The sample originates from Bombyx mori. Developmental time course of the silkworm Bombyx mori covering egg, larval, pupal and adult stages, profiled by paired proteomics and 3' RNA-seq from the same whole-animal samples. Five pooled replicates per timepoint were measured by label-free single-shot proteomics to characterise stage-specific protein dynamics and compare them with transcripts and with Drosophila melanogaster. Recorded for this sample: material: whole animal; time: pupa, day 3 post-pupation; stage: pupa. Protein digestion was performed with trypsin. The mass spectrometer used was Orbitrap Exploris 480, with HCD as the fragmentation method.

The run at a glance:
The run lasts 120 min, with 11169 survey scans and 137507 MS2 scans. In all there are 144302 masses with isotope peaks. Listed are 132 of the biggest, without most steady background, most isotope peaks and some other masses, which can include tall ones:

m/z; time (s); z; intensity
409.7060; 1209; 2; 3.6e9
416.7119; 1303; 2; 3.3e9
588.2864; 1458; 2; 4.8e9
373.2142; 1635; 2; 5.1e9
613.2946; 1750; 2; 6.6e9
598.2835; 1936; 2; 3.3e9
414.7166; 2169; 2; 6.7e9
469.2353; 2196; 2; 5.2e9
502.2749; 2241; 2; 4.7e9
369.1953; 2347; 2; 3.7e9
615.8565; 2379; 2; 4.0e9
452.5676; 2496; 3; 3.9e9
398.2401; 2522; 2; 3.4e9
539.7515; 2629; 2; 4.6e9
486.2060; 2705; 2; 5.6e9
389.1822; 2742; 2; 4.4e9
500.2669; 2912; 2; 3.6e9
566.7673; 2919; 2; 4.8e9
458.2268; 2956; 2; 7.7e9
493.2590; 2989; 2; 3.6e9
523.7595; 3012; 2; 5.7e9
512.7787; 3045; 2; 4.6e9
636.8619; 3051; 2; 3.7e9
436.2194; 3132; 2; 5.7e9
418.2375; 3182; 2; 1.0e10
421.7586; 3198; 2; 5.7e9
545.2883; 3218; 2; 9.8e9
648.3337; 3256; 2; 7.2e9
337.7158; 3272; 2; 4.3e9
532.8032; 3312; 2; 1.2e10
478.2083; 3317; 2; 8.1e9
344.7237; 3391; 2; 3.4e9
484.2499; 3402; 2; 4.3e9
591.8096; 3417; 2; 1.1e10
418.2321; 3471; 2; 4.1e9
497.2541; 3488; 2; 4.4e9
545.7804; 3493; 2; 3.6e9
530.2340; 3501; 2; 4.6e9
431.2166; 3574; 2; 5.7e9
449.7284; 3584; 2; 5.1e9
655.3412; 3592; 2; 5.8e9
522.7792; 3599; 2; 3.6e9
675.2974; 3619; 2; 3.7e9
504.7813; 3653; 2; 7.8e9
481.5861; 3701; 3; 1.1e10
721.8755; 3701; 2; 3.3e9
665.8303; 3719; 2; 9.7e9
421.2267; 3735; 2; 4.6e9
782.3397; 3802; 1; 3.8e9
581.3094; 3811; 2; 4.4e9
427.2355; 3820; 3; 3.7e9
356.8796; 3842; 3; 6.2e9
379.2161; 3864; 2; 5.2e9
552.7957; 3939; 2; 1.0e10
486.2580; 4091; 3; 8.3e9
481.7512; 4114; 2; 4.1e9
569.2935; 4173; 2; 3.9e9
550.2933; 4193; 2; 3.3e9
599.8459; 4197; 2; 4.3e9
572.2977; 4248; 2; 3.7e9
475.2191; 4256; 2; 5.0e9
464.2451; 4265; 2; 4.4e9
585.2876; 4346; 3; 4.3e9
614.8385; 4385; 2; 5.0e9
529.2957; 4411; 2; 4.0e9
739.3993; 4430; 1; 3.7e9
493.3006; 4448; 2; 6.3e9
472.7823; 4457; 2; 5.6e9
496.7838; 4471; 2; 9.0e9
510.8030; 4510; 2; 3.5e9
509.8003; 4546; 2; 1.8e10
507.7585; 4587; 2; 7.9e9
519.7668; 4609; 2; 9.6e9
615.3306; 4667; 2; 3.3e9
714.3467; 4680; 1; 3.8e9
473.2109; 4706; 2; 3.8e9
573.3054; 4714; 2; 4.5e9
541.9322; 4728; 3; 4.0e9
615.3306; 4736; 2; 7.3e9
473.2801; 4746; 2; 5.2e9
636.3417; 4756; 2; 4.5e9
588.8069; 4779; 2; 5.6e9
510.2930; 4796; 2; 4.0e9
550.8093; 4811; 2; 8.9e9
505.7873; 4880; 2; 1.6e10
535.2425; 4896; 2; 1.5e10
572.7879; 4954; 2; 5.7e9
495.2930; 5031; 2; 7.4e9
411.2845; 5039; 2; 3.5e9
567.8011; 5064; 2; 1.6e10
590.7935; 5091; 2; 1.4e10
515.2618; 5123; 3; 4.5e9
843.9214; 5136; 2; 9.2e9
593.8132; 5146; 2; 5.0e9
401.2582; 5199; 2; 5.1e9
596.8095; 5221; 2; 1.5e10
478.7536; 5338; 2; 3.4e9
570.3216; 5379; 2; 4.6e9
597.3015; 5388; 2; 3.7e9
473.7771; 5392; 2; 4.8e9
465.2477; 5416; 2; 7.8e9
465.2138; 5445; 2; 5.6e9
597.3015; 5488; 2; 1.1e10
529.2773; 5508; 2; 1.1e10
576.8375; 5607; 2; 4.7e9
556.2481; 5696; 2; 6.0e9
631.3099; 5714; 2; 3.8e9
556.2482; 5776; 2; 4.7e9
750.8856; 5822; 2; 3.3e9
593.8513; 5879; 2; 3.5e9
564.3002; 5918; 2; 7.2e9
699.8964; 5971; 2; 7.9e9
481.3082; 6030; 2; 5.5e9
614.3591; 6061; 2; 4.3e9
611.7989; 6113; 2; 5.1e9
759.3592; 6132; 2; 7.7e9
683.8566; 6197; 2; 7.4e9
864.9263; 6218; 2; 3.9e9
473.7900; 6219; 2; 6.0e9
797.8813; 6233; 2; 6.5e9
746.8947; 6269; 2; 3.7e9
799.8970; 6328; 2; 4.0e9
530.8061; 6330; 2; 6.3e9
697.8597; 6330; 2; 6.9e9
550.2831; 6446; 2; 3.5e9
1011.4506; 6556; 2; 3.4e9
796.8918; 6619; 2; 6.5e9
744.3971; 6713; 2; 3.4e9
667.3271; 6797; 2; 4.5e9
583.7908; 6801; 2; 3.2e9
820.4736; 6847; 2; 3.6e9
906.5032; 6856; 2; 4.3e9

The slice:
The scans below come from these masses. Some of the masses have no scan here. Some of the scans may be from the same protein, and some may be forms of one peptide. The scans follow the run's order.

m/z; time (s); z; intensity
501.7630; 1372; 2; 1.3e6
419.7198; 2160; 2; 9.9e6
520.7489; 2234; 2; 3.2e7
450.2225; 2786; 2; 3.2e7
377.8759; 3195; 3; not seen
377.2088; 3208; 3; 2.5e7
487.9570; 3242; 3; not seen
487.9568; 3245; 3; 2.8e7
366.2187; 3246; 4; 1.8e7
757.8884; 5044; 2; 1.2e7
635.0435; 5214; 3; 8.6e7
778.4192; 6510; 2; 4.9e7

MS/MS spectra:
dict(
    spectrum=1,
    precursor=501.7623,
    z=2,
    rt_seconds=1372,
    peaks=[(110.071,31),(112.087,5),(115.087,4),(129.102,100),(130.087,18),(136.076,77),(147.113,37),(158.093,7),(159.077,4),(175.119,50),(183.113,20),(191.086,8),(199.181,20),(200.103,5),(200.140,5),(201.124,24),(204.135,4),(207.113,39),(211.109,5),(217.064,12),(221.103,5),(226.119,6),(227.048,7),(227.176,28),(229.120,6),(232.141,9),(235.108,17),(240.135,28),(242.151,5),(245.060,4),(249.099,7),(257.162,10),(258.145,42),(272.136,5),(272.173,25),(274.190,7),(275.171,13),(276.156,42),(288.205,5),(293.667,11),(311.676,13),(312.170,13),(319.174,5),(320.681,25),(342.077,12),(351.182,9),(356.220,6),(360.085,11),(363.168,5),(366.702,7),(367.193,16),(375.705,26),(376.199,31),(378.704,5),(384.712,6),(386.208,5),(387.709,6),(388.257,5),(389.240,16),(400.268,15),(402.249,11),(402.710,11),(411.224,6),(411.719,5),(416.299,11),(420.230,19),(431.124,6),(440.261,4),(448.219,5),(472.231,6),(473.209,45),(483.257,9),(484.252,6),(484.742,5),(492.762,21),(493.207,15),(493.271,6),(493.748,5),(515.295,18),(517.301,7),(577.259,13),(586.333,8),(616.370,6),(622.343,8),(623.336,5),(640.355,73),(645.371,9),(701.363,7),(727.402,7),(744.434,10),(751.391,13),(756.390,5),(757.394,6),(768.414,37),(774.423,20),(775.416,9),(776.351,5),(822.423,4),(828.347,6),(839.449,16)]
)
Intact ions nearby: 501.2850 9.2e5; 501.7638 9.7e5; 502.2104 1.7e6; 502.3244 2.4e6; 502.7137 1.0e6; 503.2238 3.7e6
Best candidate: unknown

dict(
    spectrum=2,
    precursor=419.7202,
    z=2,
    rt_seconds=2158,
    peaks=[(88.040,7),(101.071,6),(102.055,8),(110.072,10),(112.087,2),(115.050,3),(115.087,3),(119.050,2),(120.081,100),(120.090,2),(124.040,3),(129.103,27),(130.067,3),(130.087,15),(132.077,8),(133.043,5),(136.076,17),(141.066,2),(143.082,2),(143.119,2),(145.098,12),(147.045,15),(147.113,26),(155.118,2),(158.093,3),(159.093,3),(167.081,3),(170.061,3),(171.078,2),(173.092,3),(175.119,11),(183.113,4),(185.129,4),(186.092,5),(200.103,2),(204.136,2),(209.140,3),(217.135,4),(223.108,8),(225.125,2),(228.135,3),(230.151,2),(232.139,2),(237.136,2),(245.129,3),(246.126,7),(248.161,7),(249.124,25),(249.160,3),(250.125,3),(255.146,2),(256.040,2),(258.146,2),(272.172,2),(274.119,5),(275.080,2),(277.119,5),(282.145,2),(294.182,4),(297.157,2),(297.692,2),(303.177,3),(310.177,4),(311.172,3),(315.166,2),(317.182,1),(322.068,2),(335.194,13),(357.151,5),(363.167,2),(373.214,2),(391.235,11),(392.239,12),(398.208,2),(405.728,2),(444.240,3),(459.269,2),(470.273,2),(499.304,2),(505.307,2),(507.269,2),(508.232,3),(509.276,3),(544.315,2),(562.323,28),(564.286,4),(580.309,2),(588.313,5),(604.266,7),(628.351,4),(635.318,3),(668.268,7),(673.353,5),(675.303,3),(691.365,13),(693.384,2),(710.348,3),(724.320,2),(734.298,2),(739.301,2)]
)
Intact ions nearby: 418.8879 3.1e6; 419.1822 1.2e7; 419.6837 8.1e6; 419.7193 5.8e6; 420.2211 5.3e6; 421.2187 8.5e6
Best candidate: FEGGISTK - firm
Fragment annotation: imm. F at 120.081 | y6 at 562.323 | y1-H2O at 129.103 | y1 at 147.113 | a2 at 249.124 | y1-NH3 at 130.087 | y7 at 691.365 | y3 at 335.194 | imm. E at 102.055 | y2 at 248.161 | y7-H2O at 673.353 | b2 at 277.119 | int GGI at 228.135 | int GG at 115.050 | y2-H2O at 230.151 | int GGIS at 315.166 | y6-H2O at 544.315 | int GIS at 258.146 | y3-H2O at 317.182

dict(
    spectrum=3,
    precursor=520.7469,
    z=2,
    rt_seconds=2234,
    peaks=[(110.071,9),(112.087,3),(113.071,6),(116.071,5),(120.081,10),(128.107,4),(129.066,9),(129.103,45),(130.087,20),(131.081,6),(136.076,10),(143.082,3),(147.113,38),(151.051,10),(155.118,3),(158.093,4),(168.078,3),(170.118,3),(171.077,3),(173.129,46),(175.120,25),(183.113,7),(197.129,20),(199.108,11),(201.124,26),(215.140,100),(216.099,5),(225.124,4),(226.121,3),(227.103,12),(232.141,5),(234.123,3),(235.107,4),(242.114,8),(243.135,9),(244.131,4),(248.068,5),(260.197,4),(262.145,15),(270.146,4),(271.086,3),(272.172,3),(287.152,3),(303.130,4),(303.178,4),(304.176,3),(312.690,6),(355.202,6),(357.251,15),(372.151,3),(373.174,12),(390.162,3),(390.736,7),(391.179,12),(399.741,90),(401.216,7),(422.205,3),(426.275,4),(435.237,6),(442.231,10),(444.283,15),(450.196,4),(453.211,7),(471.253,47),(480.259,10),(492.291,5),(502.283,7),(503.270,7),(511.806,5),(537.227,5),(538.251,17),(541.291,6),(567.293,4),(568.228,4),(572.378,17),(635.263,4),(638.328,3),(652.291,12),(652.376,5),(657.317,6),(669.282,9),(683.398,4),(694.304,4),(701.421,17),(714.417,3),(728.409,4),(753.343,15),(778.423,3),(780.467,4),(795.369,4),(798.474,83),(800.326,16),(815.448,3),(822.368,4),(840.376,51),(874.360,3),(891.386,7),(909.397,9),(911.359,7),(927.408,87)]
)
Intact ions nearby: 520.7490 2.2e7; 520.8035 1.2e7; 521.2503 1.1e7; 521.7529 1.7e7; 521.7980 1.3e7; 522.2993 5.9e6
Best candidate: ISSTNFEDK - firm
Fragment annotation: y8 at 927.408 | y7 at 840.376 | a2 at 173.129 | y1-H2O at 129.103 | y1 at 147.113 | b2 at 201.124 | y1-NH3 at 130.087 | y4 at 538.251 | y6 at 753.343 | y3 at 391.179 | y3-H2O at 373.174 | y5 at 652.291 | imm. F at 120.081 | y8-H2O at 909.397 | b2-H2O at 183.113 | int STN at 303.130 | b3-H2O at 270.146 | y2-H2O at 244.131 | y5-NH3 at 635.263 | y7-H2O at 822.368 | int STNF at 450.196 | int SSTN at 390.162

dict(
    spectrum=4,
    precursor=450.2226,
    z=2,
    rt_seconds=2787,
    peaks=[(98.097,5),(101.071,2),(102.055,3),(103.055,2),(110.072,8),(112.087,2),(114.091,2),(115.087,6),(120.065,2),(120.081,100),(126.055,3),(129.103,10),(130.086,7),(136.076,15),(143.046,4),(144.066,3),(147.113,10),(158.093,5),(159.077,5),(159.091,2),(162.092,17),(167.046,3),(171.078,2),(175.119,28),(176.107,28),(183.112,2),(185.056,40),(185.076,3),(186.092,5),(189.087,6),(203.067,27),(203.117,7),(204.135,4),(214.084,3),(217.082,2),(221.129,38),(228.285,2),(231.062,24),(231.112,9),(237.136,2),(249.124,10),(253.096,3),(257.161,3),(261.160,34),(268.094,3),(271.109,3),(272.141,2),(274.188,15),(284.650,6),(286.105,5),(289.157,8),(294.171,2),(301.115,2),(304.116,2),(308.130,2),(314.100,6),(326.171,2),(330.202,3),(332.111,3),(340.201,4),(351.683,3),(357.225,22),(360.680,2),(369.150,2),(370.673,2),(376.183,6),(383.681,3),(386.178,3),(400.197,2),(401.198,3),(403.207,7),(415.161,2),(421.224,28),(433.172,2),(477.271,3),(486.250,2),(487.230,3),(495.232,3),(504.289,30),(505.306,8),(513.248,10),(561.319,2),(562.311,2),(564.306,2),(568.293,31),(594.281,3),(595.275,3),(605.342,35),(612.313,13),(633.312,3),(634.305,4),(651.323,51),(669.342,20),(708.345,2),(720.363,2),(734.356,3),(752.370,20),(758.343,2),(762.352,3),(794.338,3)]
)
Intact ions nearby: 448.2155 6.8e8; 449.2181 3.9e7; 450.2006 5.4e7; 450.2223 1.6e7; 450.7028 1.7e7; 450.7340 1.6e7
Best candidate: FTFTNNR - firm
Fragment annotation: imm. F at 120.081 | y5 at 651.323 | a2 at 221.129 | y1 at 175.119 | y6 at 752.370 | b2 at 249.124 | b2-H2O at 231.112 | y3 at 403.207 | y1-NH3 at 158.093 | y5-H2O at 633.312 | y6-H2O at 734.356 | y3-NH3 at 386.178 | y4-NH3 at 487.230 | imm. R-NH3 at 112.087
Likely interfering peptide: DDTFM(+15.99)VR/2 at m/z 450.20, with b2 at 231.062 | y2 at 274.188 | b3 at 332.111 | y3 at 421.224 | y4 at 568.293 | y5 at 669.342

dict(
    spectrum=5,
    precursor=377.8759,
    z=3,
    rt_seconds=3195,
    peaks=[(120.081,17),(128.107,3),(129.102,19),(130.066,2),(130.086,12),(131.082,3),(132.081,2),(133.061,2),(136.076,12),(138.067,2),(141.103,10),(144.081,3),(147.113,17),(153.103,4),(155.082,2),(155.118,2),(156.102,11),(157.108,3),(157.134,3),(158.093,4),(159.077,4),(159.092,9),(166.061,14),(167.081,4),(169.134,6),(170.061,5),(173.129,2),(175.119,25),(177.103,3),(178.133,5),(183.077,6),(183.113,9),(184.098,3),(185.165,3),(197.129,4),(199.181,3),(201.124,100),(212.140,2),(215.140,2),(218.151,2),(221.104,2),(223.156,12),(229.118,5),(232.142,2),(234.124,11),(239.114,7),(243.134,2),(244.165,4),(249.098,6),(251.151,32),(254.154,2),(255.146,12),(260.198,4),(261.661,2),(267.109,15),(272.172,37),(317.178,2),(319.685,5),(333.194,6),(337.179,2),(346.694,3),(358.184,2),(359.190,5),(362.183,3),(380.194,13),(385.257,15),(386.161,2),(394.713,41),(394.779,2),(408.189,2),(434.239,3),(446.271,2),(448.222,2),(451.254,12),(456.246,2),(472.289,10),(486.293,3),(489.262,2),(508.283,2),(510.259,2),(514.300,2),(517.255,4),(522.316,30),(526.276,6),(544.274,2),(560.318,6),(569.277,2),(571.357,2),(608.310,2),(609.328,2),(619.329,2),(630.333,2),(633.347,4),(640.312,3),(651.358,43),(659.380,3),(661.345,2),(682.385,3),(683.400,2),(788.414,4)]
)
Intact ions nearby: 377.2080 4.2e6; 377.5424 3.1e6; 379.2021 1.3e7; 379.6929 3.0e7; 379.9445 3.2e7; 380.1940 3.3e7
Best candidate: DILHEHLPR isolated at M+2 - good
Fragment annotation: a2 at 201.124 | y5 at 651.358 | y6^2 at 394.713 | y2 at 272.172 | int LH at 251.151 | y4 at 522.316 | y1 at 175.119 | int HE at 267.109 | y3 at 385.257 | int LHE at 380.194 | y7^2 at 451.254 | int LH-CO at 223.156 | y2-NH3 at 255.146 | int HE-CO at 239.114 | int HE-H2O at 249.098 | b2 at 229.118 | y1-NH3 at 158.093 | y6 at 788.414 | y5-H2O at 633.347 | int LHEH at 517.255 | y1-H2O at 157.108 | int LHE-H2O at 362.183 | b5 at 608.310 | y5-H2O^2 at 317.178 | y4^2 at 261.661

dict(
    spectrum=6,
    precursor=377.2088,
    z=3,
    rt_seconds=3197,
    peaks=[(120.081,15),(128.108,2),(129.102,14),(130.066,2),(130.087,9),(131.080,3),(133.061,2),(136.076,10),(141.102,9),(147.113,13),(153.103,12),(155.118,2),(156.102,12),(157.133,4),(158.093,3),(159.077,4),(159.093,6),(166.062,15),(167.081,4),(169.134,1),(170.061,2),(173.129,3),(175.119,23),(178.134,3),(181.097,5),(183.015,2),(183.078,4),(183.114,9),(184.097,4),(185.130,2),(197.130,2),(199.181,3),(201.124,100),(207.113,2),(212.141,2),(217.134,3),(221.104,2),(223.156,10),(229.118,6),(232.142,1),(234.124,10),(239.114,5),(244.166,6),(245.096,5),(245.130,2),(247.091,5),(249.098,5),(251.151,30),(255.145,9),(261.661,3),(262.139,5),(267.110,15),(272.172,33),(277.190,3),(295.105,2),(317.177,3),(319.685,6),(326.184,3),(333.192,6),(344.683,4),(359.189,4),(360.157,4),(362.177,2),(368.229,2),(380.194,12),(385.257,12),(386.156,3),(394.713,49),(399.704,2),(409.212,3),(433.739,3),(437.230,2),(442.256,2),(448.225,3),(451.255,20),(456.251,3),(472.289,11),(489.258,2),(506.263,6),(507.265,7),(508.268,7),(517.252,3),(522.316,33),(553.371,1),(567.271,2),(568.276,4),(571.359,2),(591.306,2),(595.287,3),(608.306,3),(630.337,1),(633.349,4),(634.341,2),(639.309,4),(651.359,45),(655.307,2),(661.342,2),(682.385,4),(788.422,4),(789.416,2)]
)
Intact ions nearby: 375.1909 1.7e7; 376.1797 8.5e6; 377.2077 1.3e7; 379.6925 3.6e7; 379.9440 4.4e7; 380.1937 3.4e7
Best candidate: DILHEHLPR - firm
Fragment annotation: a2 at 201.124 | y6^2 at 394.713 | y5 at 651.359 | y4 at 522.316 | y2 at 272.172 | int LH at 251.151 | y1 at 175.119 | y7^2 at 451.255 | int HE at 267.110 | int LHE at 380.194 | y3 at 385.257 | int LH-CO at 223.156 | y2-NH3 at 255.145 | b2 at 229.118 | int HE-CO at 239.114 | int HE-H2O at 249.098 | y6 at 788.422 | y5-H2O at 633.349 | y1-NH3 at 158.093 | int LHEH at 517.252 | y4^2 at 261.661 | y5^2 at 326.184 | y5-H2O^2 at 317.177 | b5 at 608.306 | y3-NH3 at 368.229

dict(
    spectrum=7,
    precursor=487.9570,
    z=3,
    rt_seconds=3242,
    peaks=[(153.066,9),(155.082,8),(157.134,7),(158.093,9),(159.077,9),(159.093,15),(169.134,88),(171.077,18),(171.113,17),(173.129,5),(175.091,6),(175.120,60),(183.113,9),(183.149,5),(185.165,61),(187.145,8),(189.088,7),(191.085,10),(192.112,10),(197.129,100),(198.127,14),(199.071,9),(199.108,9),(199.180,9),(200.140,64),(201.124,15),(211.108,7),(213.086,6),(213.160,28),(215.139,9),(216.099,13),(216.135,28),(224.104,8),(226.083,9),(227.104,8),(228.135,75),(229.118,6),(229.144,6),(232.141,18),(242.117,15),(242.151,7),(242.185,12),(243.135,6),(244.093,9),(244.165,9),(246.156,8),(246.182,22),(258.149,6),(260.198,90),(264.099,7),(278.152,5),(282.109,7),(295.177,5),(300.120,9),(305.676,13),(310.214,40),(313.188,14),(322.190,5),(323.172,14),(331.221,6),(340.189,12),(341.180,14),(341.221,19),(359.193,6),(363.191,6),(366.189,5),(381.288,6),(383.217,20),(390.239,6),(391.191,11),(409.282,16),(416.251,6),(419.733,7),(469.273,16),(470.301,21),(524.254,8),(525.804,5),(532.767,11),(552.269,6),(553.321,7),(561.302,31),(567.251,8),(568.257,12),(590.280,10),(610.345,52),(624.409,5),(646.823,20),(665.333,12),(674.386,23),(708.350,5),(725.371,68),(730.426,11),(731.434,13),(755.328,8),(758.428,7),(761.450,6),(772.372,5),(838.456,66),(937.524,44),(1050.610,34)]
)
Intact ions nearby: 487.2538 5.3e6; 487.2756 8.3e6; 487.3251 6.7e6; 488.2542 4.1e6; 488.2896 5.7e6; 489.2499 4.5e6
Best candidate: SKPVIVIDGGIHAR - firm
Fragment annotation: int GGI at 228.135 | y7 at 725.371 | y8 at 838.456 | y1 at 175.120 | y6 at 610.345 | y9 at 937.524 | int PVI at 310.214 | y10 at 1050.610 | b2 at 216.135 | y3 at 383.217 | int PVIV at 409.282 | b3 at 313.188 | b2-H2O at 198.127 | y6^2 at 305.676 | precursor^2 at 731.434 | y3^2 at 192.112 | y1-NH3 at 158.093 | b2-NH3 at 199.108 | y2 at 246.156 | y8^2 at 419.733 | y5 at 553.321 | y7^2 at 363.191 | y12^3 at 416.251 | y3-NH3 at 366.189 | y10^2 at 525.804 | b3-H2O at 295.177 | int IHA at 322.190 | b6 at 624.409 | y7-NH3 at 708.350

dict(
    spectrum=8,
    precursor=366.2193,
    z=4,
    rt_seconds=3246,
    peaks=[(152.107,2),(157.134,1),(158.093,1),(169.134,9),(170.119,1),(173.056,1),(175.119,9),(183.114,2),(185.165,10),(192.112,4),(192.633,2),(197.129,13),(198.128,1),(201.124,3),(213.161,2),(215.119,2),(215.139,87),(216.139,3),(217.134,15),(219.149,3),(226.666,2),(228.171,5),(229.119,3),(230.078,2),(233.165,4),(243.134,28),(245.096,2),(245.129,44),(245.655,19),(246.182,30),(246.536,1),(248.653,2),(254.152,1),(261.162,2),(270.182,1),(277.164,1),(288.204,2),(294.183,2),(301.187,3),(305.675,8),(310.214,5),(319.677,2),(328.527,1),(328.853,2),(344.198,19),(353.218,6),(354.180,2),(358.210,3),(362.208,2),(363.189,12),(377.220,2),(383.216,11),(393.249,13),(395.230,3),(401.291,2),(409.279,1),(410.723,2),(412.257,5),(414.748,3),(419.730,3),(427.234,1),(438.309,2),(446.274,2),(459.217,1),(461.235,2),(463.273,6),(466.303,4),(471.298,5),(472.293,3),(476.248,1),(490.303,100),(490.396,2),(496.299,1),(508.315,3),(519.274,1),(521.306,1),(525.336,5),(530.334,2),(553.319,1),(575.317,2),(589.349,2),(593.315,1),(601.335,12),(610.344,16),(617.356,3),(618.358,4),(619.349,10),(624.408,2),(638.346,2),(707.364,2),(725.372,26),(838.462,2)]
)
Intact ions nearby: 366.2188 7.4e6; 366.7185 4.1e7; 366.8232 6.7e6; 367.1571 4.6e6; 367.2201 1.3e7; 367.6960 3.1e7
The same neutral mass as scan 7, at another charge and at about the same time. The peaks in common include that scan's y3^2, y5, y6, y6^2, y7, y7^2, y8 and y8^2.
Best candidate: SKPVIVIDGGIHAR - firm
Fragment annotation: y7 at 725.372 | y6 at 610.344 | y7^2 at 363.189 | y3 at 383.216 | y1 at 175.119 | y6^2 at 305.675 | b5 at 525.336 | b4 at 412.257 | y3^2 at 192.112 | y8^2 at 419.730 | b5-NH3 at 508.315 | b4-NH3 at 395.230 | b9-H2O^2 at 446.274 | y8 at 838.462 | y4^2 at 248.653 | b6 at 624.408 | y7-H2O^2 at 354.180 | y8-H2O^2 at 410.723 | y7-H2O at 707.364 | y4 at 496.299 | y5^2 at 277.164 | y5 at 553.319 | y1-NH3 at 158.093 | y6-NH3 at 593.315

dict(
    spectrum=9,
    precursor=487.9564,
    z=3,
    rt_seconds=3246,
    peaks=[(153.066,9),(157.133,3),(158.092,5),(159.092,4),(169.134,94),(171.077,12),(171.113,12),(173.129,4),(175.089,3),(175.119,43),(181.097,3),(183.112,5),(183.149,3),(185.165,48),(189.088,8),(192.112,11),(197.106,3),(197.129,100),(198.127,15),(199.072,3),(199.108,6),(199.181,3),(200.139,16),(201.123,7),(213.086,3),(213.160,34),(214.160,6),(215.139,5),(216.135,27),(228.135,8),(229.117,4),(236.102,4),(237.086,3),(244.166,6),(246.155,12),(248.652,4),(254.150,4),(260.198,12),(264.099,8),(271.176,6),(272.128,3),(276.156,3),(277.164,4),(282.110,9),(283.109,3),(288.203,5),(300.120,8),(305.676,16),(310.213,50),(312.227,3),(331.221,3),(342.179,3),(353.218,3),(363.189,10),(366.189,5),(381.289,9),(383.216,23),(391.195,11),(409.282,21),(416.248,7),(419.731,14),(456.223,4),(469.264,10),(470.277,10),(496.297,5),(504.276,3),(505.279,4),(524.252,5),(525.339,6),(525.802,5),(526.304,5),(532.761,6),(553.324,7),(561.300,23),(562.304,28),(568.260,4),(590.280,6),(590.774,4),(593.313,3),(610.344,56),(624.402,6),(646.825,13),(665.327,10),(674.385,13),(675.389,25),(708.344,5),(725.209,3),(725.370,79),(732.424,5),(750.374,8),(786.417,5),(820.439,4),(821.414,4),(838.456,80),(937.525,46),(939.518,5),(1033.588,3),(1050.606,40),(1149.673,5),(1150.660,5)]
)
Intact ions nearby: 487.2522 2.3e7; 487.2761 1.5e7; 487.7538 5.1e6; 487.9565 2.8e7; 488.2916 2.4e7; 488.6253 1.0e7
Same neutral mass as scan 8, in a different charge state and at about the same time. Recurring here: scan 8's y5, y5^2, y6, y6^2, y7, y7^2, y8 and y8^2.
Best candidate: SKPVIVIDGGIHAR - firm
Fragment annotation: int PV at 197.129 | int PV-CO at 169.134 | y8 at 838.456 | y7 at 725.370 | y6 at 610.344 | int PVI at 310.213 | int VI-CO at 185.165 | y9 at 937.525 | y1 at 175.119 | y10 at 1050.606 | int VI at 213.160 | b2 at 216.135 | y3 at 383.216 | int PVIV at 409.282 | y6^2 at 305.676 | b2-H2O at 198.127 | y8^2 at 419.731 | y2 at 246.155 | int GI at 171.113 | y3^2 at 192.112 | y9^2 at 469.264 | y7^2 at 363.189 | int GGI at 228.135 | int ID-CO at 201.123 | y5 at 553.324 | y12^3 at 416.248 | b2-NH3 at 199.108 | b6 at 624.402 | b5 at 525.339 | y1-NH3 at 158.092 | y10^2 13C at 526.304 | y10^2 at 525.802 | y3-NH3 at 366.189 | y7-NH3 at 708.344 | y4 at 496.297 | y11 at 1149.673 | int ID at 229.117 | y8-H2O at 820.439 | y4^2 at 248.652 | y5^2 at 277.164 | y10-NH3 at 1033.588 | y6-NH3 at 593.313 | int VIV at 312.227

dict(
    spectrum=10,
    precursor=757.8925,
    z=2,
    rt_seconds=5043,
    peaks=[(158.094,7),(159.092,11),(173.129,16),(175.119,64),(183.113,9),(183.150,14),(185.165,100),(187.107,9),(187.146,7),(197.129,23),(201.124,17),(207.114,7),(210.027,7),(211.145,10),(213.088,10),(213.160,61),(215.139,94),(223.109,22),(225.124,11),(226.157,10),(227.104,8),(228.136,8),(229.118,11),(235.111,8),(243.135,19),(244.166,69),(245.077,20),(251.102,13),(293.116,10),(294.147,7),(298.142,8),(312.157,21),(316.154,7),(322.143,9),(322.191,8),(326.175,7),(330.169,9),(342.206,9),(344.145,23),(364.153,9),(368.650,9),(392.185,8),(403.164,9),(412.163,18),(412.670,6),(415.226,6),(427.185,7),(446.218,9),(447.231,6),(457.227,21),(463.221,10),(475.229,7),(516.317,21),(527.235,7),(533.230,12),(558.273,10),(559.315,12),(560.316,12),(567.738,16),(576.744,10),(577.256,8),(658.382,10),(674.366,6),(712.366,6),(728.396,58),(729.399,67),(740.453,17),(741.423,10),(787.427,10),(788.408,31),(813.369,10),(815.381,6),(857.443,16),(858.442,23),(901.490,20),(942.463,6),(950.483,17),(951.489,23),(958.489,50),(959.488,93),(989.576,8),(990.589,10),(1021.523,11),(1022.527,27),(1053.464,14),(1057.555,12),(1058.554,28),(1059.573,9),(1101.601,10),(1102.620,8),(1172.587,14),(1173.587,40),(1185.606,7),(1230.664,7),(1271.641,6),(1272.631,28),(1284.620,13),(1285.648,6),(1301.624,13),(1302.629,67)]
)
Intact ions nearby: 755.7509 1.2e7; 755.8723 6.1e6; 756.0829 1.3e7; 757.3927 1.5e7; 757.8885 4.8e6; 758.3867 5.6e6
Best candidate: LVEDVTEPDLLDR isolated at M+1 - firm
Fragment annotation: a2 at 185.165 | y8 13C at 959.488 | y6 13C at 729.399 | y11 13C at 1302.629 | y1 at 175.119 | b2 at 213.160 | y6 at 728.396 | y8 at 958.489 | y10 13C at 1173.587 | y9 13C at 1058.554 | int VED at 344.145 | y7 13C at 858.442 | int VTE-H2O at 312.157 | b4 at 457.227 | y4 at 516.317 | y7 at 857.443 | y10 at 1172.587 | y11 at 1301.624 | y9 at 1057.555 | b3 at 342.206 | int VTE at 330.169 | int DVT-H2O at 298.142 | y1-NH3 at 158.094 | int DVT at 316.154

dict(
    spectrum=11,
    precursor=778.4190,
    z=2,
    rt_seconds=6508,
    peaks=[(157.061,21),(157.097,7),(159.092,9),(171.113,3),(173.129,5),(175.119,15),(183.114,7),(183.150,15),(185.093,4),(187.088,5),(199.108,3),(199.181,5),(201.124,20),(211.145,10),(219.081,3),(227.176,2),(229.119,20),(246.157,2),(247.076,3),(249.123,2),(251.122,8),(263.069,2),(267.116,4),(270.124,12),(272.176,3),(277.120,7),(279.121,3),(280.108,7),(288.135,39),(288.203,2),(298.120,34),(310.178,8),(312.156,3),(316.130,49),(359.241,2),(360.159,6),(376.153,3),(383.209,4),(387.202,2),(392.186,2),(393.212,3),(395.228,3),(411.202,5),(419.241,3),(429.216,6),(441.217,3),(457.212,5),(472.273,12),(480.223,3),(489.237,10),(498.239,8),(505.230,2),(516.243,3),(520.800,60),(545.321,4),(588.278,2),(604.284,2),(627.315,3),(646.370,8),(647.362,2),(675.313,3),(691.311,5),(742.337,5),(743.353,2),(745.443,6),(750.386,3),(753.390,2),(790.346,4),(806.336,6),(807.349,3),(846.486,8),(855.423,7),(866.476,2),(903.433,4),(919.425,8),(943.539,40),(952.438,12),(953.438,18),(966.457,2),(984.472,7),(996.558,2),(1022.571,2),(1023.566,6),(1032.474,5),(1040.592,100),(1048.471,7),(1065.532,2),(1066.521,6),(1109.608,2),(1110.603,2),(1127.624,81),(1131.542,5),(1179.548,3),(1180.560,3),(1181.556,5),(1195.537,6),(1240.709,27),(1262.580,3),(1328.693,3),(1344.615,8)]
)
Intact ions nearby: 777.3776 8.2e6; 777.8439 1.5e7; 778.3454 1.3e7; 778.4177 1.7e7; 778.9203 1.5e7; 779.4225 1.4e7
Best candidate: EWISPPTVTWAIR - firm
Fragment annotation: y9 at 1040.592 | y10 at 1127.624 | y9^2 at 520.800 | b2 at 316.130 | y8 at 943.539 | a2 at 288.135 | b2-H2O at 298.120 | y11 at 1240.709 | int IS at 201.124 | y1 at 175.119 | y8^2 at 472.273 | imm. W at 159.092 | y5 at 646.370 | y7 at 846.486 | b4-H2O at 498.239 | int SP-CO at 157.097 | int IS-H2O at 183.114 | y9-NH3 at 1023.566 | b3 at 429.216 | y6 at 745.443 | b3-H2O at 411.202 | int IS-CO at 173.129 | y4 at 545.321 | int SP at 185.093 | b4 at 516.243 | int PT at 199.108 | int PT-CO at 171.113 | int ISPP at 395.228 | y10-NH3 at 1110.603 | y3 at 359.241 | y10-H2O at 1109.608 | y2 at 288.203 | int WIS at 387.202
Likely interfering peptide: LDMFELDSFM(+15.99)YK/2 at m/z 777.85, with b2 at 229.119 | y2 at 310.178 | b3 at 360.159 | y3 at 457.212 | y4 at 604.284 | y5 at 691.311 | y6 at 806.336 | y7 at 919.425 | y8 at 1048.471 | y9 at 1195.537

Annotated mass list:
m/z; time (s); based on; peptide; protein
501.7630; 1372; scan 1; not assigned; -
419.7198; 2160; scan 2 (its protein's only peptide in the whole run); FEGGISTK; Protein sleepless (A0A8R2AJG6) (rests on one peptide)
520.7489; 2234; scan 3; ISSTNFEDK; Carboxypeptidase B (U3LUX2)
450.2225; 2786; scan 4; FTFTNNR; Carboxypeptidase B (U3LUX2)
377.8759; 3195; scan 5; DILHEHLPR isolated at M+2; Carboxypeptidase B (U3LUX2)
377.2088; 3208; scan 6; DILHEHLPR; Carboxypeptidase B (U3LUX2)
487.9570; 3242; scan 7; SKPVIVIDGGIHAR; Carboxypeptidase B (U3LUX2)
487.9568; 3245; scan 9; SKPVIVIDGGIHAR; Carboxypeptidase B (U3LUX2)
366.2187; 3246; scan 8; SKPVIVIDGGIHAR; Carboxypeptidase B (U3LUX2)
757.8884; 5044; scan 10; LVEDVTEPDLLDR isolated at M+1; Carboxypeptidase B (U3LUX2)
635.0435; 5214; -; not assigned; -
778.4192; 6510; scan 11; EWISPPTVTWAIR; Carboxypeptidase B (U3LUX2)

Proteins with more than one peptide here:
- Scans 3, 4, 5, 6, 7, 8, 9, 10 and 11: 6 peptides of Carboxypeptidase B (101745363, U3LUX2). These scans cover residues 161-196, 198-210, 226-232 and 292-300 of its 428 residues.